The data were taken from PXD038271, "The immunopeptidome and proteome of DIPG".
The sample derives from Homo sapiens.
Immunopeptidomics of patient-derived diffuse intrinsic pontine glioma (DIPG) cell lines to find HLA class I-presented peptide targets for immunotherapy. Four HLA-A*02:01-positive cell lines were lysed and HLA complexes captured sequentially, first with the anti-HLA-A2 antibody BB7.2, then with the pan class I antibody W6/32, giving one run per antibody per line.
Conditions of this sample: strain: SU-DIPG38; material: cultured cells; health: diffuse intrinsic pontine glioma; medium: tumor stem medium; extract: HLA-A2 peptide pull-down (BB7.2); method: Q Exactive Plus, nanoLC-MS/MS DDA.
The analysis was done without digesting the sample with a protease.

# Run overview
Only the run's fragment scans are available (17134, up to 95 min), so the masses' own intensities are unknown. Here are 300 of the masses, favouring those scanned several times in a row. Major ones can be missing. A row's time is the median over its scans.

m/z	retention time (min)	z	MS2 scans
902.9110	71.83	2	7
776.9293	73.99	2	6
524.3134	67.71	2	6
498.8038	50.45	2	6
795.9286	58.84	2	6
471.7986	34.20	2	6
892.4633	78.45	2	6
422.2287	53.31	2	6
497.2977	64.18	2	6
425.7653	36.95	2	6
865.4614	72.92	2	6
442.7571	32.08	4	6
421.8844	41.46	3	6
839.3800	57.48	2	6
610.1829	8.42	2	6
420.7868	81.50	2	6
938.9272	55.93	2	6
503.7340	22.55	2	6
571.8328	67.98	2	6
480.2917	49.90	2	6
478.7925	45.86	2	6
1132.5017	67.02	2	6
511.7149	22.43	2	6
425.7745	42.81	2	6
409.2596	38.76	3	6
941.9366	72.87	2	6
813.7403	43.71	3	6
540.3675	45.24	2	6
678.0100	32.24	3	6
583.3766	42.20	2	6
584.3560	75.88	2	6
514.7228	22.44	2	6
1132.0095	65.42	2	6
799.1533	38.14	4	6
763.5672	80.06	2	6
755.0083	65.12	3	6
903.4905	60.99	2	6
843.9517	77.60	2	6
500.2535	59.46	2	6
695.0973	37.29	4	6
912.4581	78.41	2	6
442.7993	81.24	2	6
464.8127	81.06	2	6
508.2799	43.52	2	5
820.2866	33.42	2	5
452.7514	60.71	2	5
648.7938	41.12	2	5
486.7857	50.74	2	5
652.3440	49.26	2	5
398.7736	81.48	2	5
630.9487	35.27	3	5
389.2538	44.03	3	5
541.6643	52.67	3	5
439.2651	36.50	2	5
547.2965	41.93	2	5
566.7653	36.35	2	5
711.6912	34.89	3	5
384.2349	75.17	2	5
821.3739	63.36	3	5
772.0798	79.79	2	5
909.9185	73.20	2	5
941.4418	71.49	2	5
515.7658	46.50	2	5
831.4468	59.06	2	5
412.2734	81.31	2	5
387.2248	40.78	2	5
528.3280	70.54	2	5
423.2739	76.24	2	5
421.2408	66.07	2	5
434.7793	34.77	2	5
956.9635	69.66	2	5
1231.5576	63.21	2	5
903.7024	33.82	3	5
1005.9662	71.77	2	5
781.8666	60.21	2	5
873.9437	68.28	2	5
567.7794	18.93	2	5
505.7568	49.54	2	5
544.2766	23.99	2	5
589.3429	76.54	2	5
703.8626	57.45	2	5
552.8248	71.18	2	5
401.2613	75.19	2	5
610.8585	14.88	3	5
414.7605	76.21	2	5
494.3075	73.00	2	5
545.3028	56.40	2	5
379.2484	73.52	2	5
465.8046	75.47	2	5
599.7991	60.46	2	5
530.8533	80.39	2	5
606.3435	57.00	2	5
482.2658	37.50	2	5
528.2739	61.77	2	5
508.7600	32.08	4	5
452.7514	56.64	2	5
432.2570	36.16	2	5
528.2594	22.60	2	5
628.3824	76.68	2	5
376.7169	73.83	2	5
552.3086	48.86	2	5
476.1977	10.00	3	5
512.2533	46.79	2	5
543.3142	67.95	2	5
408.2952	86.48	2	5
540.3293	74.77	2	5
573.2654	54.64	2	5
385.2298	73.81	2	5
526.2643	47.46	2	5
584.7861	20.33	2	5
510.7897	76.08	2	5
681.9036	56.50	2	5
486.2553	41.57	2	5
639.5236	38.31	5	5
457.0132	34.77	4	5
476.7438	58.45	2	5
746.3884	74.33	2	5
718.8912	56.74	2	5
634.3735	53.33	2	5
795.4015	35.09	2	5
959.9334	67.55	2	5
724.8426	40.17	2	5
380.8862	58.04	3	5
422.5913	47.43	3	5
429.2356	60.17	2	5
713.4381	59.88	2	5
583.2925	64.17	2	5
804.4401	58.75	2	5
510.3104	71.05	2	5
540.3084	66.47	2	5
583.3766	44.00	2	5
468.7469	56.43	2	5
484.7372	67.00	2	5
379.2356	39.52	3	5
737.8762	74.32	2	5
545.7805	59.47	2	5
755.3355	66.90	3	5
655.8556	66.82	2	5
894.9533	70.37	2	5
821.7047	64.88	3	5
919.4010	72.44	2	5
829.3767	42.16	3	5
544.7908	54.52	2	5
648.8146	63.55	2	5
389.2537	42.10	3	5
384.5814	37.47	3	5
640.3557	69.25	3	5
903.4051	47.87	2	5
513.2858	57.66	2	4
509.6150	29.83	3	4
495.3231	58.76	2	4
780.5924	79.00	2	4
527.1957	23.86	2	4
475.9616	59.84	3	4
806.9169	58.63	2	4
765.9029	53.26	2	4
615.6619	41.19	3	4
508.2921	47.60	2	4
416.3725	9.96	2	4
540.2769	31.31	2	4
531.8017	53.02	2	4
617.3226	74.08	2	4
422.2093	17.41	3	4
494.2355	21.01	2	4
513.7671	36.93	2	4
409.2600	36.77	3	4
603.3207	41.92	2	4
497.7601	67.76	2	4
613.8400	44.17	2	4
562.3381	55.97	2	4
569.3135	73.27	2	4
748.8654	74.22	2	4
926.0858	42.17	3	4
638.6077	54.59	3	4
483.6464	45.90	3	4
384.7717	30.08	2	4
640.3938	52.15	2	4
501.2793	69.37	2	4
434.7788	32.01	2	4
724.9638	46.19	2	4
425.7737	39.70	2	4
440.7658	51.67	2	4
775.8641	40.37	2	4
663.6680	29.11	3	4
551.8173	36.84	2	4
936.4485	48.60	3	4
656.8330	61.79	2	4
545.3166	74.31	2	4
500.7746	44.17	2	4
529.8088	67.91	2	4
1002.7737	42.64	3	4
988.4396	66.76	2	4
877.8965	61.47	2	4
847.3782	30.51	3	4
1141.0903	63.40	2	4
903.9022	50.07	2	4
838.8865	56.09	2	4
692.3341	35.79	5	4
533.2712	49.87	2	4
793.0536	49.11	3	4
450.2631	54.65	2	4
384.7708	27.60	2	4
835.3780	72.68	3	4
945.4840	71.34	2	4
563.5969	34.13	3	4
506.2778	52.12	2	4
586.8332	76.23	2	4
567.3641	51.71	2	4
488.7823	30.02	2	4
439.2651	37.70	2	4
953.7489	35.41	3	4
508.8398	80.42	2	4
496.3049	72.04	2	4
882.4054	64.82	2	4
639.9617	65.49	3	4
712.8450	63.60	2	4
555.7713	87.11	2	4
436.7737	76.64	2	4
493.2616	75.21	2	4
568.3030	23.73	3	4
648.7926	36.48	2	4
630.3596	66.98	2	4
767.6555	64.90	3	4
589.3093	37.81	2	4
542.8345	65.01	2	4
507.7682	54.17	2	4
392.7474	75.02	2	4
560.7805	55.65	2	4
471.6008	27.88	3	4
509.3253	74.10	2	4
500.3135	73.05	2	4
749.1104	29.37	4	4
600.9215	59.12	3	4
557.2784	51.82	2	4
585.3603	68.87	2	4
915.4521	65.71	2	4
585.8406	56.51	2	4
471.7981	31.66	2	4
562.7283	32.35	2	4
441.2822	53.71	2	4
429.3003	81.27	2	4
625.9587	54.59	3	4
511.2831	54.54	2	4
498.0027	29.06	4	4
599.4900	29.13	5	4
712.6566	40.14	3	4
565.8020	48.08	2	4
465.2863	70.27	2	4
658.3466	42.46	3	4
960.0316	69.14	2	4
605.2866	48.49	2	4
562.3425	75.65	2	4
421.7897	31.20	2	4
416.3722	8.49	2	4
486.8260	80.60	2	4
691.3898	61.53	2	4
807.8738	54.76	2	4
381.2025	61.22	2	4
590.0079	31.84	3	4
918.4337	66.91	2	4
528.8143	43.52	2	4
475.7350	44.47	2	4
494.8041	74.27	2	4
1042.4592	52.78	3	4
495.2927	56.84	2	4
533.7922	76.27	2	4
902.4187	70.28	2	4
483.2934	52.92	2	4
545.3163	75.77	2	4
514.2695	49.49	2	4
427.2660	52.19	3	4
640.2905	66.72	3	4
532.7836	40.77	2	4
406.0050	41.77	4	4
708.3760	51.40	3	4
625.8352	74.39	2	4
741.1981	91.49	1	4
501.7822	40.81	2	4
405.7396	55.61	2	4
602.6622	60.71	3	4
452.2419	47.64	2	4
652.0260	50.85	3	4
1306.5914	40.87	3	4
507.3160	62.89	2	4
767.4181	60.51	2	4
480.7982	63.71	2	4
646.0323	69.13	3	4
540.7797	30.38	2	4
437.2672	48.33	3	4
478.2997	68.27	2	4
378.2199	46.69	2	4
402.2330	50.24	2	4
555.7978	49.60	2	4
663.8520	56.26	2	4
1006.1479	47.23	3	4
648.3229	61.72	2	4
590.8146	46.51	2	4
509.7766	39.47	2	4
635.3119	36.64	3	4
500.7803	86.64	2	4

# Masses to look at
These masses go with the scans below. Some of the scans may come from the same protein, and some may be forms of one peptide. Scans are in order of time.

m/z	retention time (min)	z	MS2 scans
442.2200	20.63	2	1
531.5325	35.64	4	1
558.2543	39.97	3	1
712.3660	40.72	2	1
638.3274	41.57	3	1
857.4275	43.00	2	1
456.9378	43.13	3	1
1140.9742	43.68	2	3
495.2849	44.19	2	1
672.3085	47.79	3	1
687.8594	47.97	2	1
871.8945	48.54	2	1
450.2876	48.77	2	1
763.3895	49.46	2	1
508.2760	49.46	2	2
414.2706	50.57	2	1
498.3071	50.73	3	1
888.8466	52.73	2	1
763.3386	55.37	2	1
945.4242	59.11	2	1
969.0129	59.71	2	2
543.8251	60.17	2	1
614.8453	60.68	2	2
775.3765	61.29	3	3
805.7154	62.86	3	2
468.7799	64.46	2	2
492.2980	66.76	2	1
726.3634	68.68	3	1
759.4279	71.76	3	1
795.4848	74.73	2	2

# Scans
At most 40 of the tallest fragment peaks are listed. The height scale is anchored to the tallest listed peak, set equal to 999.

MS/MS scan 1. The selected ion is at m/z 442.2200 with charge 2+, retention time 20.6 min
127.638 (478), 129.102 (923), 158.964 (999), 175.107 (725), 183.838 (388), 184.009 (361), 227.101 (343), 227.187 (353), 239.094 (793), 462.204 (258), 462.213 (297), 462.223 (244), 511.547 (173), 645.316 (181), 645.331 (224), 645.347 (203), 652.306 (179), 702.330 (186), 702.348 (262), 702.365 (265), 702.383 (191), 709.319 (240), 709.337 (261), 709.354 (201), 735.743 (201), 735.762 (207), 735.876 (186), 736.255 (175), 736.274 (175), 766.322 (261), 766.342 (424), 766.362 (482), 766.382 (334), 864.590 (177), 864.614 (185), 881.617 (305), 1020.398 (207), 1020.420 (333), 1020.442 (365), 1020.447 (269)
Sequence: none found

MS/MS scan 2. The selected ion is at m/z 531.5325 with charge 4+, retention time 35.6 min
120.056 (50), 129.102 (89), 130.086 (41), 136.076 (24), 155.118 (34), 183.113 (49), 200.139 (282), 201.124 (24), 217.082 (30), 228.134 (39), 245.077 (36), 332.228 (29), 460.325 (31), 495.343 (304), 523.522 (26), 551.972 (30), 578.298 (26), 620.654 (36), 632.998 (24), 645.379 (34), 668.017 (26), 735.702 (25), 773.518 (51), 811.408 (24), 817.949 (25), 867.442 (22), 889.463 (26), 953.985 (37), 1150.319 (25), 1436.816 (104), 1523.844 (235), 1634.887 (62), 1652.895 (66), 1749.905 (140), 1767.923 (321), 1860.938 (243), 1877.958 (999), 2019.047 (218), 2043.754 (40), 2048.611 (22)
Sequence: NLQDESFTRGSDSLIKGKK
Reliability: 0.99
Alternative assignments: n/a
Explained peaks:
120.056 50 unknown
129.102 89 y1-H2O
130.086 41 y1-NH3
136.076 24 unknown
155.118 34 unknown
183.113 49 internal SL-H2O
200.139 282 a2
201.124 24 internal SL
217.082 30 internal ES
228.134 39 b2
245.077 36 internal DE
332.228 29 y3
460.325 31 y4
495.343 304 unknown
523.522 26 unknown
551.972 30 unknown
578.298 26 unknown
620.654 36 unknown
632.998 24 unknown
645.379 34 y12^2+
668.017 26 unknown
735.702 25 unknown
773.518 51 y7
811.408 24 unknown
817.949 25 y15-H2O^2+
867.442 22 unknown
889.463 26 unknown
953.985 37 unknown
1150.319 25 unknown
1436.816 104 y13
1523.844 235 y14
1634.887 62 y15-H2O
1652.895 66 y15
1749.905 140 y16-H2O
1767.923 321 y16
1860.938 243 unknown
1877.958 999 y17-H2O
2019.047 218 unknown
2043.754 40 unknown
2048.611 22 unknown

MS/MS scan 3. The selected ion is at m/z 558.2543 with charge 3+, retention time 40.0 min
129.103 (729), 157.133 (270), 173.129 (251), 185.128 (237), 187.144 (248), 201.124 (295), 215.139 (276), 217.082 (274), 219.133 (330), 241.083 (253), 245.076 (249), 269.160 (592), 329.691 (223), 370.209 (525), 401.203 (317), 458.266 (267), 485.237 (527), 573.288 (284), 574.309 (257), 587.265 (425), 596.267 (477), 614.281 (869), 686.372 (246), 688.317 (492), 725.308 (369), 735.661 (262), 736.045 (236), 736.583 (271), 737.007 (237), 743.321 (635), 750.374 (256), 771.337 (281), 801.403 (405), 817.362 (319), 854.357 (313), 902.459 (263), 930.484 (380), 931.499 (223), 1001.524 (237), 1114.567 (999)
Sequence: LTKDDLDEEEDTHL
Reliability: 0.99
Alternative assignments: n/a
Explained peaks:
129.103 729 unknown
157.133 270 unknown
173.129 251 unknown
185.128 237 unknown
187.144 248 a2
201.124 295 unknown
215.139 276 b2
217.082 274 internal DT
219.133 330 unknown
241.083 253 unknown
245.076 249 internal DE
269.160 592 y2
329.691 223 unknown
370.209 525 y3
401.203 317 b7^2+
458.266 267 b4
485.237 527 y4
573.288 284 b5
574.309 257 unknown
587.265 425 unknown
596.267 477 y5-H2O
614.281 869 y5
686.372 246 b6
688.317 492 unknown
725.308 369 y6-H2O
735.661 262 unknown
736.045 236 unknown
736.583 271 unknown
737.007 237 unknown
743.321 635 y6
750.374 256 unknown
771.337 281 b13^2+
801.403 405 b7
817.362 319 unknown
854.357 313 y7-H2O
902.459 263 unknown
930.484 380 unknown
931.499 223 unknown
1001.524 237 unknown
1114.567 999 unknown

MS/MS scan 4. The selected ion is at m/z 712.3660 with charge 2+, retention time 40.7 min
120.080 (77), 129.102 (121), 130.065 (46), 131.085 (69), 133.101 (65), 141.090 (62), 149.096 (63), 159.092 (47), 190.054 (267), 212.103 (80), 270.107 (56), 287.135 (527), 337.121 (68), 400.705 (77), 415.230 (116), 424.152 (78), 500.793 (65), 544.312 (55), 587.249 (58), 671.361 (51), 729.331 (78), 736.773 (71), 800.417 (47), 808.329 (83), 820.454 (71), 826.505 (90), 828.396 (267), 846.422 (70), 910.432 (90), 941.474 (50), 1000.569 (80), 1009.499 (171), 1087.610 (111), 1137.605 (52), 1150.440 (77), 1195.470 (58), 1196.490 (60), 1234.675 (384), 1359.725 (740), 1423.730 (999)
Sequence: none found

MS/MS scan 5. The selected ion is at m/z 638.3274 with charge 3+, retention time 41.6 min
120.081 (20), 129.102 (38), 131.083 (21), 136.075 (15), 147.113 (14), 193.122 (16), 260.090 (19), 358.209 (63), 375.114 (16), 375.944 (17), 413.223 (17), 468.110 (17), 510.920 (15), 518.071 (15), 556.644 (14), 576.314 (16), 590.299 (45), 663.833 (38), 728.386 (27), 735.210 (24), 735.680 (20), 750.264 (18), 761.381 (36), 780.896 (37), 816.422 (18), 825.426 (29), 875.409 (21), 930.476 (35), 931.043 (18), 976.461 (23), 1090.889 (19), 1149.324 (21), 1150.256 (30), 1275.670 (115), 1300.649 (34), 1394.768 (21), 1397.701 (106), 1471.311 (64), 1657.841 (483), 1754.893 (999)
Sequence: GTPPAFNRAAPGAEFAPNK
Reliability: 0.90
Alternative assignments: n/a
Explained peaks:
120.081 20 immonium F
129.102 38 y1-H2O
131.083 21 y2^2+
136.075 15 unknown
147.113 14 y1
193.122 16 unknown
260.090 19 unknown
358.209 63 y3
375.114 16 unknown
375.944 17 unknown
413.223 17 internal NRAA
468.110 17 unknown
510.920 15 unknown
518.071 15 unknown
556.644 14 unknown
576.314 16 y5
590.299 45 unknown
663.833 38 unknown
728.386 27 unknown
735.210 24 unknown
735.680 20 unknown
750.264 18 unknown
761.381 36 unknown
780.896 37 y15^2+
816.422 18 unknown
825.426 29 unknown
875.409 21 b18-NH3^2+
930.476 35 y9
931.043 18 unknown
976.461 23 unknown
1090.889 19 unknown
1149.324 21 unknown
1150.256 30 unknown
1275.670 115 unknown
1300.649 34 unknown
1394.768 21 unknown
1397.701 106 unknown
1471.311 64 unknown
1657.841 483 y16
1754.893 999 y17

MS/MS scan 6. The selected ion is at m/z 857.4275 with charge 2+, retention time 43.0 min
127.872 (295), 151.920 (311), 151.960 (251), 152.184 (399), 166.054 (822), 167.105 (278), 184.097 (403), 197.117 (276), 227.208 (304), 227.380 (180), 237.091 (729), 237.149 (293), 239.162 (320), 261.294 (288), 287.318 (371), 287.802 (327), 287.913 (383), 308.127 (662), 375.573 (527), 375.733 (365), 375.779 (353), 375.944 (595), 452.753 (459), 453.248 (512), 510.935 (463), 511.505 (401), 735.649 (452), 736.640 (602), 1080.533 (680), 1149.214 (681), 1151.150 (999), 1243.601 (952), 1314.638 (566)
Sequence: SALGAAYGTAKSGTGIAAM[Oxidation]
Reliability: 0.90
Alternative assignments: n/a
Explained peaks:
127.872 295 unknown
151.920 311 unknown
151.960 251 unknown
152.184 399 unknown
166.054 822 y1
167.105 278 unknown
184.097 403 unknown
197.117 276 unknown
227.208 304 unknown
227.380 180 unknown
237.091 729 y2
237.149 293 unknown
239.162 320 unknown
261.294 288 unknown
287.318 371 unknown
287.802 327 unknown
287.913 383 unknown
308.127 662 y3
375.573 527 unknown
375.733 365 unknown
375.779 353 unknown
375.944 595 unknown
452.753 459 unknown
453.248 512 b6-H2O
510.935 463 unknown
511.505 401 unknown
735.649 452 unknown
736.640 602 unknown
1080.533 680 y12
1149.214 681 unknown
1151.150 999 unknown
1243.601 952 y13
1314.638 566 y14

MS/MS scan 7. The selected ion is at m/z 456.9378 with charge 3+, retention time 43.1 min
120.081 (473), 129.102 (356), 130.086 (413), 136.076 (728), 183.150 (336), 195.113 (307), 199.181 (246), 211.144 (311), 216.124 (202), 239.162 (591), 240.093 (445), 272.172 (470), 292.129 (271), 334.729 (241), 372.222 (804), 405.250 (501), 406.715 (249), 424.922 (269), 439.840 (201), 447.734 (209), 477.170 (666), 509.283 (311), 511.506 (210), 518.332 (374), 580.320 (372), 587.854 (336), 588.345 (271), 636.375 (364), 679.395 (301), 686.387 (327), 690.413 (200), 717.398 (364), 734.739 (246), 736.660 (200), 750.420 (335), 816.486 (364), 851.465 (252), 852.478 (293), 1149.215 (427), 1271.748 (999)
Sequence: PPPLITAVAHPGAK
Reliability: 0.99
Alternative assignments: n/a
Explained peaks:
120.081 473 unknown
129.102 356 y1-H2O
130.086 413 y1-NH3
136.076 728 unknown
183.150 336 unknown
195.113 307 b2
199.181 246 unknown
211.144 311 unknown
216.124 202 unknown
239.162 591 unknown
240.093 445 unknown
272.172 470 unknown
292.129 271 unknown
334.729 241 unknown
372.222 804 y4
405.250 501 b4
406.715 249 unknown
424.922 269 unknown
439.840 201 unknown
447.734 209 unknown
477.170 666 unknown
509.283 311 y5
511.506 210 unknown
518.332 374 b5
580.320 372 y6
587.854 336 y12^2+
588.345 271 unknown
636.375 364 y13^2+
679.395 301 y7
686.387 327 unknown
690.413 200 b7
717.398 364 unknown
734.739 246 unknown
736.660 200 unknown
750.420 335 y8
816.486 364 unknown
851.465 252 y9
852.478 293 unknown
1149.215 427 unknown
1271.748 999 y13

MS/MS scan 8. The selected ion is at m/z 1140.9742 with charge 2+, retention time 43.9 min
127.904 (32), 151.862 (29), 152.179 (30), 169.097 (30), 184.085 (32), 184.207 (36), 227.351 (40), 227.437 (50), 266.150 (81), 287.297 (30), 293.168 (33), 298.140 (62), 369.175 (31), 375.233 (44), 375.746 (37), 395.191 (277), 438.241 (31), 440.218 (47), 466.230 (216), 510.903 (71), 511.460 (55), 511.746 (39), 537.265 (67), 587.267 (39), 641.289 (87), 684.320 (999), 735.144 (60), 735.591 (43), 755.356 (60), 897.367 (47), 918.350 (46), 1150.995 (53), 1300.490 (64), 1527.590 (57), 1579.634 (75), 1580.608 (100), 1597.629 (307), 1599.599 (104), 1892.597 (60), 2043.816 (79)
Sequence: not identified

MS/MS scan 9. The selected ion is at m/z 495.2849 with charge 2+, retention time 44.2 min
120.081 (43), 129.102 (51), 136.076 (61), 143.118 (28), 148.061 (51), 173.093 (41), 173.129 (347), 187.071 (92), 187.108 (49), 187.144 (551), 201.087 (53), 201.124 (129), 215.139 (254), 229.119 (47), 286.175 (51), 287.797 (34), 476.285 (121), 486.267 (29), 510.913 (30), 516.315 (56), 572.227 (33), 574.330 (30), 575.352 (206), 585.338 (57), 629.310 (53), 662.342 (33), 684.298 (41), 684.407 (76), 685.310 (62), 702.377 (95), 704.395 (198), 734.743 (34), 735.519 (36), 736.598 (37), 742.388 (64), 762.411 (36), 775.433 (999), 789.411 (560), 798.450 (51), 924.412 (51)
Sequence: TLAEVSTRL
Reliability: 0.95
Alternative assignments: n/a
Explained peaks:
120.081 43 unknown
129.102 51 unknown
136.076 61 unknown
143.118 28 unknown
148.061 51 unknown
173.093 41 internal AE-CO
173.129 347 unknown
187.071 92 unknown
187.108 49 internal VS
187.144 551 a2
201.087 53 internal AE
201.124 129 internal EV-CO
215.139 254 b2
229.119 47 internal EV
286.175 51 b3
287.797 34 unknown
476.285 121 y4
486.267 29 unknown
510.913 30 unknown
516.315 56 unknown
572.227 33 unknown
574.330 30 unknown
575.352 206 y5
585.338 57 unknown
629.310 53 unknown
662.342 33 unknown
684.298 41 unknown
684.407 76 unknown
685.310 62 unknown
702.377 95 unknown
704.395 198 y6
734.743 34 unknown
735.519 36 unknown
736.598 37 unknown
742.388 64 unknown
762.411 36 unknown
775.433 999 y7
789.411 560 unknown
798.450 51 unknown
924.412 51 unknown

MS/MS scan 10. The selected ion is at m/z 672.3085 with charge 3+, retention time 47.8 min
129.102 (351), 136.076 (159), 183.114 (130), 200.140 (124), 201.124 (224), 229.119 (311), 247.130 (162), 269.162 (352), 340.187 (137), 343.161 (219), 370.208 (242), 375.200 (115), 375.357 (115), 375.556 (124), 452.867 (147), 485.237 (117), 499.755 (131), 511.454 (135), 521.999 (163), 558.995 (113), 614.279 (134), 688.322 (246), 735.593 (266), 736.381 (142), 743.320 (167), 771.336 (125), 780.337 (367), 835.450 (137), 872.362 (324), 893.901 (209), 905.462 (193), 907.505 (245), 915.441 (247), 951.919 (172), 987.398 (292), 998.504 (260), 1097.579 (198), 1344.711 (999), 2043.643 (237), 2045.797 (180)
Compared with scan 3, the neutral mass is about 342.16 Da heavier. The peaks in common include that scan's y2, y3, y4, y5 and y6. Moved by the same mass: that scan's b5 to 915.441 (b8 here).
Sequence: LDNLTKDDLDEEEDTHL
Reliability: 0.99
Alternative assignments: n/a
Explained peaks:
129.102 351 unknown
136.076 159 unknown
183.114 130 unknown
200.140 124 unknown
201.124 224 a2
229.119 311 b2
247.130 162 unknown
269.162 352 y2
340.187 137 unknown
343.161 219 b3
370.208 242 y3
375.200 115 unknown
375.357 115 unknown
375.556 124 unknown
452.867 147 unknown
485.237 117 y4
499.755 131 unknown
511.454 135 unknown
521.999 163 unknown
558.995 113 unknown
614.279 134 y5
688.322 246 unknown
735.593 266 unknown
736.381 142 unknown
743.320 167 y6
771.336 125 y13-H2O^2+
780.337 367 y13^2+
835.450 137 unknown
872.362 324 y7
893.901 209 y15^2+
905.462 193 unknown
907.505 245 unknown
915.441 247 b8
951.919 172 unknown
987.398 292 y8
998.504 260 unknown
1097.579 198 unknown
1344.711 999 unknown
2043.643 237 unknown
2045.797 180 unknown

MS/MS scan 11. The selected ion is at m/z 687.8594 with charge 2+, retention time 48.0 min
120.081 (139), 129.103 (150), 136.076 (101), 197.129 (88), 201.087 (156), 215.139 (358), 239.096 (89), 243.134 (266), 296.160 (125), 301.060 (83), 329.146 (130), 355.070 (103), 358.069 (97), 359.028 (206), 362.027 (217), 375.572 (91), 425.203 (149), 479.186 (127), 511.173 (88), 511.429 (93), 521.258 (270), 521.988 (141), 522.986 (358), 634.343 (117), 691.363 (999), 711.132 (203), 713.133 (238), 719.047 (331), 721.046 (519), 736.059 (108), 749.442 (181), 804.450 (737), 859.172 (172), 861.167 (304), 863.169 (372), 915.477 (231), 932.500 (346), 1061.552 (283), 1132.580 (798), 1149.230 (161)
Sequence: ELAEQLGLSTGEK
Reliability: 0.99
Alternative assignments: n/a
Explained peaks:
120.081 139 unknown
129.103 150 y1-H2O
136.076 101 unknown
197.129 88 unknown
201.087 156 internal AE
215.139 358 a2
239.096 89 unknown
243.134 266 b2
296.160 125 b3-H2O
301.060 83 unknown
329.146 130 internal AEQ
355.070 103 unknown
358.069 97 unknown
359.028 206 unknown
362.027 217 unknown
375.572 91 unknown
425.203 149 b4-H2O
479.186 127 unknown
511.173 88 unknown
511.429 93 unknown
521.258 270 y5
521.988 141 unknown
522.986 358 unknown
634.343 117 y6
691.363 999 y7
711.132 203 unknown
713.133 238 unknown
719.047 331 unknown
721.046 519 unknown
736.059 108 unknown
749.442 181 unknown
804.450 737 y8
859.172 172 unknown
861.167 304 unknown
863.169 372 unknown
915.477 231 y9-NH3
932.500 346 y9
1061.552 283 y10
1132.580 798 y11
1149.230 161 unknown

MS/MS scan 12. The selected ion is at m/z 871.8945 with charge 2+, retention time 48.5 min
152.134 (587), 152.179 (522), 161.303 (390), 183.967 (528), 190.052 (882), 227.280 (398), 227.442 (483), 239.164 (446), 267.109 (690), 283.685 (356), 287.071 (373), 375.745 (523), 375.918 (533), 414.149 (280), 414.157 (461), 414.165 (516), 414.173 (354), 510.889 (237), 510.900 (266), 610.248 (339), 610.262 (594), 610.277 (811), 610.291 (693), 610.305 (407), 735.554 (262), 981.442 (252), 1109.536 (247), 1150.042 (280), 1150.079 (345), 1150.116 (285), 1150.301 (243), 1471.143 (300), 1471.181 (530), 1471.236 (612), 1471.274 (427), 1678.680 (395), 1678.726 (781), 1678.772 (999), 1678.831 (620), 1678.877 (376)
Sequence: [Acetyl]-M[Oxidation]DSELKEEIPVHEE
Reliability: 0.90
Alternative assignments: n/a
Explained peaks:
152.134 587 unknown
152.179 522 unknown
161.303 390 unknown
183.967 528 unknown
190.052 882 b1
227.280 398 unknown
227.442 483 unknown
239.164 446 unknown
267.109 690 unknown
283.685 356 unknown
287.071 373 unknown
375.745 523 unknown
375.918 533 unknown
414.149 280 unknown
414.157 461 y3
414.165 516 unknown
414.173 354 unknown
510.889 237 unknown
510.900 266 unknown
610.248 339 unknown
610.262 594 unknown
610.277 811 y5
610.291 693 unknown
610.305 407 unknown
735.554 262 unknown
981.442 252 y8
1109.536 247 y9
1150.042 280 unknown
1150.079 345 unknown
1150.116 285 unknown
1150.301 243 unknown
1471.143 300 unknown
1471.181 530 unknown
1471.236 612 unknown
1471.274 427 unknown
1678.680 395 unknown
1678.726 781 unknown
1678.772 999 unknown
1678.831 620 unknown
1678.877 376 unknown

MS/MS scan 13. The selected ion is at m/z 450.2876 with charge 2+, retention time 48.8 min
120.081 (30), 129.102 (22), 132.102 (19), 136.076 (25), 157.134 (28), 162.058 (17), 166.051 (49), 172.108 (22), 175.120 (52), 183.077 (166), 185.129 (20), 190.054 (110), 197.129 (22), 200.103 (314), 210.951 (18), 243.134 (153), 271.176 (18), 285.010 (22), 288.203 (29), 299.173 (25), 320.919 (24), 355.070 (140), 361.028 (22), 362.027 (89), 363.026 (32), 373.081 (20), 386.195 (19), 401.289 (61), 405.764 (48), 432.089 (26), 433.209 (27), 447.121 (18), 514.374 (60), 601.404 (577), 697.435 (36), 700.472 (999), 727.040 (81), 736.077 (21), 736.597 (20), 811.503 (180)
Sequence: AQVSLLIR
Reliability: 0.95
Alternative assignments: n/a
Explained peaks:
120.081 30 unknown
129.102 22 unknown
132.102 19 unknown
136.076 25 unknown
157.134 28 unknown
162.058 17 unknown
166.051 49 unknown
172.108 22 a2
175.120 52 y1
183.077 166 b2-NH3
185.129 20 unknown
190.054 110 unknown
197.129 22 unknown
200.103 314 b2
210.951 18 unknown
243.134 153 unknown
271.176 18 a3
285.010 22 unknown
288.203 29 y2
299.173 25 b3
320.919 24 unknown
355.070 140 unknown
361.028 22 unknown
362.027 89 unknown
363.026 32 unknown
373.081 20 unknown
386.195 19 unknown
401.289 61 y3
405.764 48 y7-H2O^2+
432.089 26 unknown
433.209 27 unknown
447.121 18 unknown
514.374 60 y4
601.404 577 y5
697.435 36 unknown
700.472 999 y6
727.040 81 unknown
736.077 21 unknown
736.597 20 unknown
811.503 180 y7-NH3

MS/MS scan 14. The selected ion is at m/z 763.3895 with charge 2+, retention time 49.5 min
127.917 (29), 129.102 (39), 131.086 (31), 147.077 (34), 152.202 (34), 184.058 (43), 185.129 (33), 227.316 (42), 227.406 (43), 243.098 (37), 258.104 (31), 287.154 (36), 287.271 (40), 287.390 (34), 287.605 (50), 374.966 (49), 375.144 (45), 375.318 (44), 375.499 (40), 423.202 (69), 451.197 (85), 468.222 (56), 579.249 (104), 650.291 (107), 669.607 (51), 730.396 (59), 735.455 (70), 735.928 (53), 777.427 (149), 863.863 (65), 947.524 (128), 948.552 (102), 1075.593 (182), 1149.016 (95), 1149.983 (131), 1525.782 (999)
Sequence: [Acetyl]-AEAHQAVGFRPSLT
Reliability: 0.90
Alternative assignments: n/a
Explained peaks:
127.917 29 unknown
129.102 39 unknown
131.086 31 unknown
147.077 34 unknown
152.202 34 unknown
184.058 43 unknown
185.129 33 unknown
227.316 42 unknown
227.406 43 unknown
243.098 37 b2
258.104 31 unknown
287.154 36 unknown
287.271 40 unknown
287.390 34 unknown
287.605 50 unknown
374.966 49 unknown
375.144 45 unknown
375.318 44 unknown
375.499 40 unknown
423.202 69 a4
451.197 85 b4
468.222 56 b9-H2O^2+
579.249 104 b5
650.291 107 b6
669.607 51 unknown
730.396 59 unknown
735.455 70 unknown
735.928 53 unknown
777.427 149 y7
863.863 65 unknown
947.524 128 unknown
948.552 102 unknown
1075.593 182 y10
1149.016 95 unknown
1149.983 131 unknown
1525.782 999 precursor

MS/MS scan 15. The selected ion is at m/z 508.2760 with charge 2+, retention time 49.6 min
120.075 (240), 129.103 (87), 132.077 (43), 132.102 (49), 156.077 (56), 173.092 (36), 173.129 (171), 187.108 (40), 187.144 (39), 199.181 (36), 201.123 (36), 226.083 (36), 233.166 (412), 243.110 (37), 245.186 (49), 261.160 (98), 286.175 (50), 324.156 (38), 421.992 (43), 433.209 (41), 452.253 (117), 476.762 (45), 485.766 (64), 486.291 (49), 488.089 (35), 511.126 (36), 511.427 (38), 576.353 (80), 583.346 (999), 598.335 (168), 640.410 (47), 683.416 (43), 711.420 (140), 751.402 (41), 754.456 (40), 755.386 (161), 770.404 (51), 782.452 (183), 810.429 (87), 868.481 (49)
Sequence: FLGDPPEKL
Reliability: 0.99
Alternative assignments: n/a
Explained peaks:
120.075 240 unknown
129.103 87 unknown
132.077 43 unknown
132.102 49 y1
156.077 56 unknown
173.092 36 unknown
173.129 171 unknown
187.108 40 unknown
187.144 39 unknown
199.181 36 unknown
201.123 36 unknown
226.083 36 unknown
233.166 412 a2
243.110 37 unknown
245.186 49 unknown
261.160 98 b2
286.175 50 unknown
324.156 38 internal PPE
421.992 43 unknown
433.209 41 b4
452.253 117 internal PPEK
476.762 45 unknown
485.766 64 unknown
486.291 49 y4
488.089 35 unknown
511.126 36 unknown
511.427 38 unknown
576.353 80 unknown
583.346 999 y5
598.335 168 unknown
640.410 47 unknown
683.416 43 unknown
711.420 140 unknown
751.402 41 unknown
754.456 40 unknown
755.386 161 unknown
770.404 51 unknown
782.452 183 unknown
810.429 87 unknown
868.481 49 y8

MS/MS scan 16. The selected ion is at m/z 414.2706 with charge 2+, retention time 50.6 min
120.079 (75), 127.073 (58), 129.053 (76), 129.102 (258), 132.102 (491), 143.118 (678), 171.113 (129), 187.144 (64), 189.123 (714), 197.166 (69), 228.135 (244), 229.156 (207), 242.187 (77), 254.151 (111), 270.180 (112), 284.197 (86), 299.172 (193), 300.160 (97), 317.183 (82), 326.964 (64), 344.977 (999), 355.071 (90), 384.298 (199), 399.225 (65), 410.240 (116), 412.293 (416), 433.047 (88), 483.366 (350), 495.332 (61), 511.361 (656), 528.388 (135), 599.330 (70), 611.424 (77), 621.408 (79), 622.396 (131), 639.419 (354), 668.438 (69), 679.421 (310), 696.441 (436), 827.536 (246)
Sequence: KLGIVQGI
Reliability: 0.35
Alternative assignments: n/a
Explained peaks:
120.079 75 unknown
127.073 58 unknown
129.053 76 unknown
129.102 258 unknown
132.102 491 y1
143.118 678 unknown
171.113 129 y2-H2O
187.144 64 unknown
189.123 714 y2
197.166 69 unknown
228.135 244 internal VQ
229.156 207 unknown
242.187 77 b2
254.151 111 unknown
270.180 112 internal GIV
284.197 86 internal LGI
299.172 193 y3-H2O
300.160 97 unknown
317.183 82 y3
326.964 64 unknown
344.977 999 unknown
355.071 90 unknown
384.298 199 a4
399.225 65 y4-NH3
410.240 116 unknown
412.293 416 b4
433.047 88 unknown
483.366 350 a5
495.332 61 unknown
511.361 656 b5
528.388 135 unknown
599.330 70 unknown
611.424 77 a6
621.408 79 b6-H2O
622.396 131 b6-NH3
639.419 354 b6
668.438 69 unknown
679.421 310 b7-NH3
696.441 436 b7
827.536 246 precursor

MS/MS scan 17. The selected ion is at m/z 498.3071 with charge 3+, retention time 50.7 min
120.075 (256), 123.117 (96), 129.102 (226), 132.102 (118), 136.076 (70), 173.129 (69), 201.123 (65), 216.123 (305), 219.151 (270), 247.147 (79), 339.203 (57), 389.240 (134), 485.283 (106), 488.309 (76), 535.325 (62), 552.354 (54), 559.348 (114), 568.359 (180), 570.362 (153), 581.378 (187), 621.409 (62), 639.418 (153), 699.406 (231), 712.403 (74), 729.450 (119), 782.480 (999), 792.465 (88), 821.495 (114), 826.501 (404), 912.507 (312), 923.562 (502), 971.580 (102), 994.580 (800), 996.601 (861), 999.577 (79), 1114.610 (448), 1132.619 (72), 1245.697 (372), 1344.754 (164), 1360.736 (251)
Sequence: LKQSLPPGLAVKEL
Reliability: 0.99
Alternative assignments: n/a
Explained peaks:
120.075 256 unknown
123.117 96 unknown
129.102 226 unknown
132.102 118 y1
136.076 70 unknown
173.129 69 unknown
201.123 65 unknown
216.123 305 unknown
219.151 270 unknown
247.147 79 unknown
339.203 57 internal PGLA
389.240 134 y3
485.283 106 unknown
488.309 76 y4
535.325 62 internal PPGLAV
552.354 54 b5-H2O
559.348 114 y5
568.359 180 unknown
570.362 153 b5
581.378 187 unknown
621.409 62 unknown
639.418 153 unknown
699.406 231 unknown
712.403 74 unknown
729.450 119 y7
782.480 999 unknown
792.465 88 unknown
821.495 114 b8
826.501 404 y8
912.507 312 unknown
923.562 502 y9
971.580 102 unknown
994.580 800 unknown
996.601 861 unknown
999.577 79 unknown
1114.610 448 unknown
1132.619 72 unknown
1245.697 372 unknown
1344.754 164 unknown
1360.736 251 unknown

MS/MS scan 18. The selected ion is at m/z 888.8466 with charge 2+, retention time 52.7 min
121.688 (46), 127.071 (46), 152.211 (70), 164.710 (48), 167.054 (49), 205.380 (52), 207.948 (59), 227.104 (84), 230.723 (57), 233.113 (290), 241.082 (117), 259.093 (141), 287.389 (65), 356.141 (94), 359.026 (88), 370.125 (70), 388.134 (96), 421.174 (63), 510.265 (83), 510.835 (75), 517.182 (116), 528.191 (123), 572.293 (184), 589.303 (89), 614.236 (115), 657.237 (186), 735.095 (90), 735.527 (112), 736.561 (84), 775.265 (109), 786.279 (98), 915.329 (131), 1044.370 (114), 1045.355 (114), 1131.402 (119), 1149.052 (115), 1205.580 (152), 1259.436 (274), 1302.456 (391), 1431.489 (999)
Sequence: GDPEEEEEEEEELVD
Reliability: 0.99
Alternative assignments: n/a
Explained peaks:
121.688 46 unknown
127.071 46 unknown
152.211 70 unknown
164.710 48 unknown
167.054 49 unknown
205.380 52 unknown
207.948 59 unknown
227.104 84 internal PE
230.723 57 unknown
233.113 290 y2
241.082 117 internal EE-H2O
259.093 141 internal EE
287.389 65 unknown
356.141 94 unknown
359.026 88 unknown
370.125 70 internal EEE-H2O
388.134 96 internal EEE
421.174 63 unknown
510.265 83 unknown
510.835 75 unknown
517.182 116 unknown
528.191 123 b5
572.293 184 unknown
589.303 89 unknown
614.236 115 unknown
657.237 186 b6
735.095 90 unknown
735.527 112 unknown
736.561 84 unknown
775.265 109 unknown
786.279 98 b7
915.329 131 b8
1044.370 114 b9
1045.355 114 unknown
1131.402 119 unknown
1149.052 115 unknown
1205.580 152 unknown
1259.436 274 unknown
1302.456 391 b11
1431.489 999 b12

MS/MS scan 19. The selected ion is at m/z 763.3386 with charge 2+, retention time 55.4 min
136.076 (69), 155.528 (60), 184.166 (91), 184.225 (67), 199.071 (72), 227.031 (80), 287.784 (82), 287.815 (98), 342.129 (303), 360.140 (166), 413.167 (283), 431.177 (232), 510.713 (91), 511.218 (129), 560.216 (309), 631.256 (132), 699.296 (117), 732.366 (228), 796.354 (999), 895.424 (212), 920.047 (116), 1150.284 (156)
Sequence: [Acetyl]-TDTAEAVPKFEEM[Oxidation]
Reliability: 0.99
Alternative assignments: n/a
Explained peaks:
136.076 69 unknown
155.528 60 unknown
184.166 91 unknown
184.225 67 unknown
199.071 72 unknown
227.031 80 unknown
287.784 82 unknown
287.815 98 unknown
342.129 303 b3-H2O
360.140 166 b3
413.167 283 b4-H2O
431.177 232 b4
510.713 91 unknown
511.218 129 unknown
560.216 309 b5
631.256 132 b6
699.296 117 y5
732.366 228 unknown
796.354 999 y6
895.424 212 y7
920.047 116 unknown
1150.284 156 unknown

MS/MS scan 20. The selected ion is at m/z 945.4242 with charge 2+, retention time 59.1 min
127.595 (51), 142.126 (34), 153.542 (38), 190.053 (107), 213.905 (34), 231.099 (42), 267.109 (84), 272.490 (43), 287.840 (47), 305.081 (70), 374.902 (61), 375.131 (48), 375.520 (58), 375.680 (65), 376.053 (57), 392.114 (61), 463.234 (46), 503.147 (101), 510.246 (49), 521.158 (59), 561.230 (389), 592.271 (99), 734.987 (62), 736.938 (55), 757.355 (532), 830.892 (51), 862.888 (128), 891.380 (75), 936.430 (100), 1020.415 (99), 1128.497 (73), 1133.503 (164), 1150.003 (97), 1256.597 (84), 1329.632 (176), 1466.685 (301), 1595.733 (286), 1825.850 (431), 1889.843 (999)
Sequence: [Acetyl]-M[Oxidation]DSELKEEIPVHEEF
Reliability: 0.99
Alternative assignments: n/a
Explained peaks:
127.595 51 unknown
142.126 34 unknown
153.542 38 unknown
190.053 107 b1
213.905 34 unknown
231.099 42 unknown
267.109 84 internal HE
272.490 43 unknown
287.840 47 unknown
305.081 70 b2
374.902 61 unknown
375.131 48 unknown
375.520 58 unknown
375.680 65 unknown
376.053 57 unknown
392.114 61 b3
463.234 46 internal PVHE
503.147 101 b4-H2O
510.246 49 unknown
521.158 59 b4
561.230 389 y4
592.271 99 internal PVHEE
734.987 62 unknown
736.938 55 unknown
757.355 532 y6
830.892 51 unknown
862.888 128 b14^2+
891.380 75 b7
936.430 100 precursor-H2O^2+
1020.415 99 b8
1128.497 73 unknown
1133.503 164 b9
1150.003 97 unknown
1256.597 84 unknown
1329.632 176 b11
1466.685 301 b12
1595.733 286 b13
1825.850 431 unknown
1889.843 999 precursor

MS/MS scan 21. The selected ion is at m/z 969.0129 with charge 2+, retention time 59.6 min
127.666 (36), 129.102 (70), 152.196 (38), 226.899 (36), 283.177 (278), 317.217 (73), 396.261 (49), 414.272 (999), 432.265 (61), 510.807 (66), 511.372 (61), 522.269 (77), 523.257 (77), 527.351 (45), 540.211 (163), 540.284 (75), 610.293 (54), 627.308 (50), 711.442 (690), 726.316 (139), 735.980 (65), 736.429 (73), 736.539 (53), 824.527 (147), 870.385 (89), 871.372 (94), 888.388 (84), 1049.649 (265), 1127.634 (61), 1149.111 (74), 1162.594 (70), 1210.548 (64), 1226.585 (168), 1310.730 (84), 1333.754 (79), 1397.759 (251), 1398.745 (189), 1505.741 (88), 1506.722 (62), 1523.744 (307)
Sequence: GPNTGLSGGM[Oxidation]PGALPSLPGKI
Reliability: 0.90
Alternative assignments: n/a
Explained peaks:
127.666 36 unknown
129.102 70 unknown
152.196 38 unknown
226.899 36 unknown
283.177 278 internal PGK
317.217 73 y3
396.261 49 y4-H2O
414.272 999 y4
432.265 61 unknown
510.807 66 unknown
511.372 61 unknown
522.269 77 b6-H2O
523.257 77 b6-NH3
527.351 45 y5
540.211 163 unknown
540.284 75 b6
610.293 54 b7-NH3
627.308 50 b7
711.442 690 y7
726.316 139 unknown
735.980 65 unknown
736.429 73 unknown
736.539 53 unknown
824.527 147 y8
870.385 89 b10-H2O
871.372 94 b10-NH3
888.388 84 b10
1049.649 265 y11
1127.634 61 unknown
1149.111 74 unknown
1162.594 70 b14-CH4SO
1210.548 64 unknown
1226.585 168 b14
1310.730 84 y14
1333.754 79 y15-CH4SO
1397.759 251 y15
1398.745 189 unknown
1505.741 88 b17-H2O
1506.722 62 b17-NH3
1523.744 307 b17

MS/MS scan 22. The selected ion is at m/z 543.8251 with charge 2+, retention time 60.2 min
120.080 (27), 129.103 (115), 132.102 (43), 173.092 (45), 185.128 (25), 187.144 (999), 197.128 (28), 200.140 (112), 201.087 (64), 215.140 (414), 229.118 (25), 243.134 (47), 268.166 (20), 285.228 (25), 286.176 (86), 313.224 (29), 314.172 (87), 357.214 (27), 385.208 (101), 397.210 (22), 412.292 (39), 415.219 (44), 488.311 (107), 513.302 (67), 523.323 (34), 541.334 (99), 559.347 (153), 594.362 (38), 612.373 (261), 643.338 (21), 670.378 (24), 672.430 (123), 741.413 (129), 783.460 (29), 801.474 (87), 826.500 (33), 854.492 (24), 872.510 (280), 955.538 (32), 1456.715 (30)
Sequence: TLAEIAKVEL
Reliability: 0.99
Alternative assignments: n/a
Explained peaks:
120.080 27 unknown
129.103 115 unknown
132.102 43 y1
173.092 45 internal AE-CO
185.128 25 internal LA
187.144 999 a2
197.128 28 b2-H2O
200.140 112 internal AK
201.087 64 internal AE
215.140 414 b2
229.118 25 internal VE
243.134 47 y2-H2O
268.166 20 b3-H2O
285.228 25 unknown
286.176 86 b3
313.224 29 internal IAK
314.172 87 internal LAE
357.214 27 internal KVE
385.208 101 internal AEIA
397.210 22 b4-H2O
412.292 39 internal IAKV
415.219 44 b4
488.311 107 y4
513.302 67 unknown
523.323 34 unknown
541.334 99 y5-H2O
559.347 153 y5
594.362 38 unknown
612.373 261 unknown
643.338 21 unknown
670.378 24 unknown
672.430 123 y6
741.413 129 unknown
783.460 29 y7-H2O
801.474 87 y7
826.500 33 b8
854.492 24 y8-H2O
872.510 280 y8
955.538 32 unknown
1456.715 30 unknown

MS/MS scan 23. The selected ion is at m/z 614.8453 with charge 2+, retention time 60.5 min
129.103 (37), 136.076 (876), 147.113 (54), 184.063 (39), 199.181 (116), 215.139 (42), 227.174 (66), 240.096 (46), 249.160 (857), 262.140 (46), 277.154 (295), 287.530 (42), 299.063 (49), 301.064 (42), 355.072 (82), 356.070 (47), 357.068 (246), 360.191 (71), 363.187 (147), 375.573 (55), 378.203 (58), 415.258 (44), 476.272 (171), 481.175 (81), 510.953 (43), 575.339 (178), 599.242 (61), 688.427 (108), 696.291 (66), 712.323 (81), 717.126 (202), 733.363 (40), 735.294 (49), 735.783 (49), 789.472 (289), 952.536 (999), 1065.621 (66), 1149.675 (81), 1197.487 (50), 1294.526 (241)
Sequence: YLYTLVITDK
Reliability: 0.99
Alternative assignments: n/a
Explained peaks:
129.103 37 y1-H2O
136.076 876 immonium Y
147.113 54 y1
184.063 39 unknown
199.181 116 unknown
215.139 42 internal TL
227.174 66 unknown
240.096 46 unknown
249.160 857 a2
262.140 46 y2
277.154 295 b2
287.530 42 unknown
299.063 49 unknown
301.064 42 unknown
355.072 82 unknown
356.070 47 unknown
357.068 246 unknown
360.191 71 internal LYT-H2O
363.187 147 y3
375.573 55 unknown
378.203 58 internal LYT
415.258 44 unknown
476.272 171 y4
481.175 81 unknown
510.953 43 unknown
575.339 178 y5
599.242 61 unknown
688.427 108 y6
696.291 66 unknown
712.323 81 unknown
717.126 202 unknown
733.363 40 unknown
735.294 49 unknown
735.783 49 unknown
789.472 289 y7
952.536 999 y8
1065.621 66 y9
1149.675 81 unknown
1197.487 50 unknown
1294.526 241 unknown

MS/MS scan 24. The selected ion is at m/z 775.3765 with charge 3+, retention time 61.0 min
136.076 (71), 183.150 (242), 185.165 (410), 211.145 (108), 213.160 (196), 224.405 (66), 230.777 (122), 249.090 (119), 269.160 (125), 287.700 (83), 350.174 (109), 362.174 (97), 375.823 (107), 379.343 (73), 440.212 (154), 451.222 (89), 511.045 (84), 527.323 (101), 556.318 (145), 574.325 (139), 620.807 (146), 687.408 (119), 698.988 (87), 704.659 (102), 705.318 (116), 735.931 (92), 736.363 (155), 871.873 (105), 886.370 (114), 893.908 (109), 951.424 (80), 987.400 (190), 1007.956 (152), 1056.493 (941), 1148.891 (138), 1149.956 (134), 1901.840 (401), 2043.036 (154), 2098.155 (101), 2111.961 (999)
Compared with scan 10, this peptide measures about 309.20 Da heavier. The peaks in common include scan 10's y2, y8 and y15^2+.
Sequence: IVPLDNLTKDDLDEEEDTHL
Reliability: 0.90
Alternative assignments: n/a
Explained peaks:
136.076 71 unknown
183.150 242 internal PL-CO
185.165 410 a2
211.145 108 internal PL
213.160 196 b2
224.405 66 unknown
230.777 122 unknown
249.090 119 unknown
269.160 125 y2
287.700 83 unknown
350.174 109 unknown
362.174 97 unknown
375.823 107 unknown
379.343 73 unknown
440.212 154 unknown
451.222 89 unknown
511.045 84 unknown
527.323 101 unknown
556.318 145 unknown
574.325 139 unknown
620.807 146 unknown
687.408 119 unknown
698.988 87 unknown
704.659 102 y18^3+
705.318 116 unknown
735.931 92 unknown
736.363 155 unknown
871.873 105 unknown
886.370 114 unknown
893.908 109 y15^2+
951.424 80 y16^2+
987.400 190 y8
1007.956 152 y17^2+
1056.493 941 y18^2+
1148.891 138 unknown
1149.956 134 unknown
1901.840 401 y16
2043.036 154 unknown
2098.155 101 unknown
2111.961 999 y18

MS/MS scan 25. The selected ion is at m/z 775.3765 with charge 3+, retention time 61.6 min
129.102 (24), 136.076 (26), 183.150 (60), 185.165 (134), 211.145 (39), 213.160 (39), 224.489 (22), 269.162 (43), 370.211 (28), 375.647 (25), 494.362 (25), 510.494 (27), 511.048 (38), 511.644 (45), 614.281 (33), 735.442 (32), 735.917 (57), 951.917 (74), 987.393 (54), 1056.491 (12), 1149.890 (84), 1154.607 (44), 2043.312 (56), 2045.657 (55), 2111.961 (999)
Same precursor as scan 24. Shared peaks include that scan's b2, y2, y8, y18 and y18^2+.
Sequence: IVPLDNLTKDDLDEEEDTHL
Reliability: 0.90
Alternative assignments: n/a
Explained peaks:
129.102 24 unknown
136.076 26 unknown
183.150 60 internal PL-CO
185.165 134 a2
211.145 39 internal PL
213.160 39 b2
224.489 22 unknown
269.162 43 y2
370.211 28 y3
375.647 25 unknown
494.362 25 unknown
510.494 27 unknown
511.048 38 unknown
511.644 45 unknown
614.281 33 y5
735.442 32 unknown
735.917 57 unknown
951.917 74 unknown
987.393 54 y8
1056.491 12 y18^2+
1149.890 84 unknown
1154.607 44 unknown
2043.312 56 unknown
2045.657 55 unknown
2111.961 999 y18

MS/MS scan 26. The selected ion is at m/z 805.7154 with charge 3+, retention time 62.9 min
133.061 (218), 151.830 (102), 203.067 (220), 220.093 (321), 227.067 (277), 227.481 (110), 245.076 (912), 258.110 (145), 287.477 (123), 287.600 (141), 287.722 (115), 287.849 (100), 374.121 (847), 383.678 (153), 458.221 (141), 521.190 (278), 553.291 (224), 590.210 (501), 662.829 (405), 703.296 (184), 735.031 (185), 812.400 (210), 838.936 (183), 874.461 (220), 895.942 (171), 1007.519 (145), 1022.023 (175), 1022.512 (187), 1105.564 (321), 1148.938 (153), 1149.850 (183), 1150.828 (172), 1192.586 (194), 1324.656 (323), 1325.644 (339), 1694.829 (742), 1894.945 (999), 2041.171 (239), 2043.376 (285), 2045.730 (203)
Sequence: [Acetyl]-SDEFSLADALPEHSPAKTSAVSN
Reliability: 0.90
Alternative assignments: n/a
Explained peaks:
133.061 218 y1
151.830 102 unknown
203.067 220 y2-NH3
220.093 321 y2
227.067 277 b2-H2O
227.481 110 unknown
245.076 912 b2
258.110 145 internal ADA
287.477 123 unknown
287.600 141 unknown
287.722 115 unknown
287.849 100 unknown
374.121 847 b3
383.678 153 unknown
458.221 141 unknown
521.190 278 b4
553.291 224 unknown
590.210 501 b5-H2O
662.829 405 y13^2+
703.296 184 b6-H2O
735.031 185 unknown
812.400 210 y16^2+
838.936 183 unknown
874.461 220 y9
895.942 171 y18-NH3^2+
1007.519 145 unknown
1022.023 175 unknown
1022.512 187 unknown
1105.564 321 unknown
1148.938 153 unknown
1149.850 183 unknown
1150.828 172 unknown
1192.586 194 unknown
1324.656 323 y13
1325.644 339 unknown
1694.829 742 y17
1894.945 999 y19
2041.171 239 unknown
2043.376 285 unknown
2045.730 203 unknown

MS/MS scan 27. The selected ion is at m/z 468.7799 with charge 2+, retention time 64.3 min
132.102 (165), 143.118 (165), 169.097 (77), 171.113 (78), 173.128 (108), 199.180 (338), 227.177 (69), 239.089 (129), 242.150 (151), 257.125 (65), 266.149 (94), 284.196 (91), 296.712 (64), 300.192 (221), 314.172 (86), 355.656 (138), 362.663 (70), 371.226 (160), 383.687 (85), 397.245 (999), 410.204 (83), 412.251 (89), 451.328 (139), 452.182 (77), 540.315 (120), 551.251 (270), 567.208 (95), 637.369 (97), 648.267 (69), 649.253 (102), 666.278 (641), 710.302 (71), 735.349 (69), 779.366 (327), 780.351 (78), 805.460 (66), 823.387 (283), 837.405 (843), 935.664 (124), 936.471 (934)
Sequence: GLLQQPPAL
Reliability: 0.99
Alternative assignments: n/a
Explained peaks:
132.102 165 y1
143.118 165 a2
169.097 77 unknown
171.113 78 b2
173.128 108 unknown
199.180 338 unknown
227.177 69 unknown
239.089 129 unknown
242.150 151 unknown
257.125 65 unknown
266.149 94 internal PPA
284.196 91 b3
296.712 64 unknown
300.192 221 y3
314.172 86 unknown
355.656 138 unknown
362.663 70 unknown
371.226 160 unknown
383.687 85 unknown
397.245 999 y4
410.204 83 unknown
412.251 89 b4
451.328 139 unknown
452.182 77 unknown
540.315 120 b5
551.251 270 unknown
567.208 95 unknown
637.369 97 b6
648.267 69 unknown
649.253 102 unknown
666.278 641 unknown
710.302 71 unknown
735.349 69 unknown
779.366 327 unknown
780.351 78 unknown
805.460 66 b8
823.387 283 unknown
837.405 843 unknown
935.664 124 unknown
936.471 934 unknown

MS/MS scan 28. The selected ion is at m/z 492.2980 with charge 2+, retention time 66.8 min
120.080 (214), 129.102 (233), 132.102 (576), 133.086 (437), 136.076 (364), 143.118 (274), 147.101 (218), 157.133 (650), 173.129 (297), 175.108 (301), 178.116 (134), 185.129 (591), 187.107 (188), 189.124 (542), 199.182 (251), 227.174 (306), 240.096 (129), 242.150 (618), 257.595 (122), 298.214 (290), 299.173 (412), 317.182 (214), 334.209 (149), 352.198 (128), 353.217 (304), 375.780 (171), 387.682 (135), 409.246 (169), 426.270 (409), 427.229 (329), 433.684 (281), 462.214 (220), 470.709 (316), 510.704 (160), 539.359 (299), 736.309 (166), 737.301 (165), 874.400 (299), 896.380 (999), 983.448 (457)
Sequence: ALLQIQQGL
Reliability: 0.99
Alternative assignments: n/a
Explained peaks:
120.080 214 unknown
129.102 233 unknown
132.102 576 y1
133.086 437 unknown
136.076 364 unknown
143.118 274 unknown
147.101 218 unknown
157.133 650 a2
173.129 297 unknown
175.108 301 unknown
178.116 134 unknown
185.129 591 b2
187.107 188 unknown
189.124 542 y2
199.182 251 unknown
227.174 306 unknown
240.096 129 unknown
242.150 618 unknown
257.595 122 unknown
298.214 290 b3
299.173 412 y3-H2O
317.182 214 y3
334.209 149 unknown
352.198 128 unknown
353.217 304 unknown
375.780 171 unknown
387.682 135 unknown
409.246 169 b4-NH3
426.270 409 b4
427.229 329 y4-H2O
433.684 281 unknown
462.214 220 unknown
470.709 316 unknown
510.704 160 unknown
539.359 299 b5
736.309 166 unknown
737.301 165 unknown
874.400 299 unknown
896.380 999 unknown
983.448 457 unknown

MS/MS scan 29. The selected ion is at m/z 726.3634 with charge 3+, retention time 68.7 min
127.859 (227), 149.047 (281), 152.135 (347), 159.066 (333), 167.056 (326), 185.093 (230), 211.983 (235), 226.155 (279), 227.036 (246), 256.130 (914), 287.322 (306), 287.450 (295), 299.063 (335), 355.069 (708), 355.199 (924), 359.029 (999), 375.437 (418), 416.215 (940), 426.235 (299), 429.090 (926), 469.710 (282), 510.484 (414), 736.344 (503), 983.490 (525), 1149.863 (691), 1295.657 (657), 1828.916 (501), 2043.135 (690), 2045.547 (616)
Sequence: [Acetyl]-AAAVAAAGAGEPQSPDELLPKGD
Reliability: 0.90
Alternative assignments: n/a
Explained peaks:
127.859 227 unknown
149.047 281 unknown
152.135 347 unknown
159.066 333 unknown
167.056 326 unknown
185.093 230 b2
211.983 235 unknown
226.155 279 unknown
227.036 246 unknown
256.130 914 b3
287.322 306 unknown
287.450 295 unknown
299.063 335 unknown
355.069 708 unknown
355.199 924 b4
359.029 999 unknown
375.437 418 unknown
416.215 940 y4
426.235 299 b5
429.090 926 unknown
469.710 282 unknown
510.484 414 unknown
736.344 503 unknown
983.490 525 unknown
1149.863 691 unknown
1295.657 657 y12
1828.916 501 unknown
2043.135 690 unknown
2045.547 616 unknown

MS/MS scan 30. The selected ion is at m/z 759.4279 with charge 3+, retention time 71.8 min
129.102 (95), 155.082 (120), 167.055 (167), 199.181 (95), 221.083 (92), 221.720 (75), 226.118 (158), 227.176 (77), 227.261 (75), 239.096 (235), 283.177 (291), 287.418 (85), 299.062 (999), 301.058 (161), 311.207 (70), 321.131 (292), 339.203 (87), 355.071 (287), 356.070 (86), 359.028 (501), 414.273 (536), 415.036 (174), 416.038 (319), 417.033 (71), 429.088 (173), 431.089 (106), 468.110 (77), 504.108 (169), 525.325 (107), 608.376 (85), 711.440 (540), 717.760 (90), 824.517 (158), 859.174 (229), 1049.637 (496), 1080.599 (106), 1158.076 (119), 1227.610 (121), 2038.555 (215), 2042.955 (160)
Compared with scan 21, the neutral mass is about 339.25 Da heavier. The peaks in common include scan 21's y4, y7, y8 and y11.
Sequence: ILLGPNTGLSGGM[Oxidation]PGALPSLPGKI
Reliability: 0.90
Alternative assignments: n/a
Explained peaks:
129.102 95 unknown
155.082 120 unknown
167.055 167 unknown
199.181 95 a2
221.083 92 unknown
221.720 75 unknown
226.118 158 internal PGA
227.176 77 b2
227.261 75 unknown
239.096 235 unknown
283.177 291 internal PGK
287.418 85 unknown
299.062 999 unknown
301.058 161 unknown
311.207 70 unknown
321.131 292 unknown
339.203 87 internal PGAL
355.071 287 unknown
356.070 86 unknown
359.028 501 unknown
414.273 536 y4
415.036 174 unknown
416.038 319 unknown
417.033 71 unknown
429.088 173 unknown
431.089 106 unknown
468.110 77 unknown
504.108 169 unknown
525.325 107 y11^2+
608.376 85 b6
711.440 540 y7
717.760 90 unknown
824.517 158 y8
859.174 229 unknown
1049.637 496 y11
1080.599 106 b12
1158.076 119 unknown
1227.610 121 unknown
2038.555 215 unknown
2042.955 160 unknown

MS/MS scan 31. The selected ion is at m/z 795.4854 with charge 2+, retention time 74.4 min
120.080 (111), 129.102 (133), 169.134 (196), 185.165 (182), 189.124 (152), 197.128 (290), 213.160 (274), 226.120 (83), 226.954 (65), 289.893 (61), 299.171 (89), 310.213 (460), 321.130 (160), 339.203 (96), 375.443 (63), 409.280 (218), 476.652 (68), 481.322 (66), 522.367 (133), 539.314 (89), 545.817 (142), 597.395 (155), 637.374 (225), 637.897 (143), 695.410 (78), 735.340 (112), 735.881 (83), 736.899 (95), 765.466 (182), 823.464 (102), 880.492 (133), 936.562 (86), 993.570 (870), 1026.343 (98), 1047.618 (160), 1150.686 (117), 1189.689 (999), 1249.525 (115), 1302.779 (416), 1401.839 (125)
Sequence: LDKPQLQGIPVLVLG
Reliability: 0.99
Alternative assignments: n/a
Explained peaks:
120.080 111 unknown
129.102 133 unknown
169.134 196 internal PV-CO
185.165 182 internal VL-CO
189.124 152 y2
197.128 290 internal PV
213.160 274 internal VL
226.120 83 internal PQ
226.954 65 unknown
289.893 61 unknown
299.171 89 internal LQG
310.213 460 internal IPV
321.130 160 unknown
339.203 96 b3-H2O
375.443 63 unknown
409.280 218 internal PVLV
476.652 68 unknown
481.322 66 unknown
522.367 133 internal PVLVL
539.314 89 unknown
545.817 142 b10^2+
597.395 155 y6
637.374 225 unknown
637.897 143 unknown
695.410 78 b6
735.340 112 unknown
735.881 83 unknown
736.899 95 unknown
765.466 182 unknown
823.464 102 b7
880.492 133 b8
936.562 86 unknown
993.570 870 b9
1026.343 98 unknown
1047.618 160 unknown
1150.686 117 unknown
1189.689 999 b11
1249.525 115 unknown
1302.779 416 b12
1401.839 125 b13

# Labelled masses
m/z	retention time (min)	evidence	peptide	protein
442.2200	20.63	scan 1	not assigned	-
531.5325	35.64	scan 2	NLQDESFTRGSDSLIKGKK	PHB2
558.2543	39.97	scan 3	LTKDDLDEEEDTHL	PODXL
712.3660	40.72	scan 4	not assigned	-
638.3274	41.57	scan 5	GTPPAFNRAAPGAEFAPNK	NONO
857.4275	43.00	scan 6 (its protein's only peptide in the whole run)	SALGAAYGTAKSGTGIAAM[Oxidation]	ATP6V0C (rests on one peptide)
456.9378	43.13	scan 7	PPPLITAVAHPGAK	DCHS1
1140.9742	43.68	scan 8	not assigned	-
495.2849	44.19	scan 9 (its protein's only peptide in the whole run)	TLAEVSTRL	SIK1 (rests on one peptide)
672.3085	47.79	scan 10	LDNLTKDDLDEEEDTHL	PODXL
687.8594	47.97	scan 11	ELAEQLGLSTGEK	EIF3G
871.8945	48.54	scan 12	[Acetyl]-M[Oxidation]DSELKEEIPVHEE	LDAH
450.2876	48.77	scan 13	AQVSLLIR	PHB2
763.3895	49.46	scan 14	[Acetyl]-AEAHQAVGFRPSLT	CPT1C
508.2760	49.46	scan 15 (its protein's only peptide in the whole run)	FLGDPPEKL	BCAN (rests on one peptide)
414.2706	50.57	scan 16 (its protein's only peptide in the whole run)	KLGIVQGI (only a guess)	LAMB2, if the peptide is right (rests on one peptide)
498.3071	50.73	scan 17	LKQSLPPGLAVKEL	RPL38
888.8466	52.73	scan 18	GDPEEEEEEEEELVD	UQCRHL (or a close relative)
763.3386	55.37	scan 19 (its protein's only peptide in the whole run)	[Acetyl]-TDTAEAVPKFEEM[Oxidation]	RAMAC (rests on one peptide)
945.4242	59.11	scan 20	[Acetyl]-M[Oxidation]DSELKEEIPVHEEF	LDAH
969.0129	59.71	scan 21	GPNTGLSGGM[Oxidation]PGALPSLPGKI	TOMM22
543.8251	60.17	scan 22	TLAEIAKVEL	NONO
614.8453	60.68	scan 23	YLYTLVITDK	RPL38
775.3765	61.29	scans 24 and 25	IVPLDNLTKDDLDEEEDTHL	PODXL
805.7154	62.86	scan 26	[Acetyl]-SDEFSLADALPEHSPAKTSAVSN	MAPK1IP1L
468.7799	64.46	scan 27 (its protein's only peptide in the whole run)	GLLQQPPAL	E2F3 (rests on one peptide)
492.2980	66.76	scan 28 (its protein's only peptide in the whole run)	ALLQIQQGL	UBQLN4 (or a close relative) (rests on one peptide)
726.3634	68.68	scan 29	[Acetyl]-AAAVAAAGAGEPQSPDELLPKGD	TOMM22
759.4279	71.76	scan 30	ILLGPNTGLSGGM[Oxidation]PGALPSLPGKI	TOMM22
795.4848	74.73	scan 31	LDKPQLQGIPVLVLG	ARL8B (or a close relative)

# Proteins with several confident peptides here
- Scans 2 and 13: 2 peptides of Prohibitin-2 (PHB2, Q99623). These scans cover residues 158-165 and 281-299 of its 299 residues.
- Scans 3, 10, 24 and 25: 3 peptides of Podocalyxin (PODXL, O00592). These scans cover residues 539-558 of its 558 residues.
- Scans 5 and 22: 2 peptides of Non-POU domain-containing octamer-binding protein (NONO, Q15233). These scans cover residues 120-129 and 449-467 of its 471 residues.
- Scans 12 and 20: 2 peptides of Lipid droplet-associated hydrolase (LDAH, Q9H6V9). These scans cover residues 1-15 of its 325 residues.
- Scans 17 and 23: 2 peptides of Large ribosomal subunit protein eL38 (RPL38, P63173). These scans cover residues 41-50 and 56-69 of its 70 residues.
- Scans 21, 29 and 30: 3 peptides of Mitochondrial import receptor subunit TOM22 homolog (TOMM22, Q9NS69). These scans cover residues 2-24 and 119-142 of its 142 residues.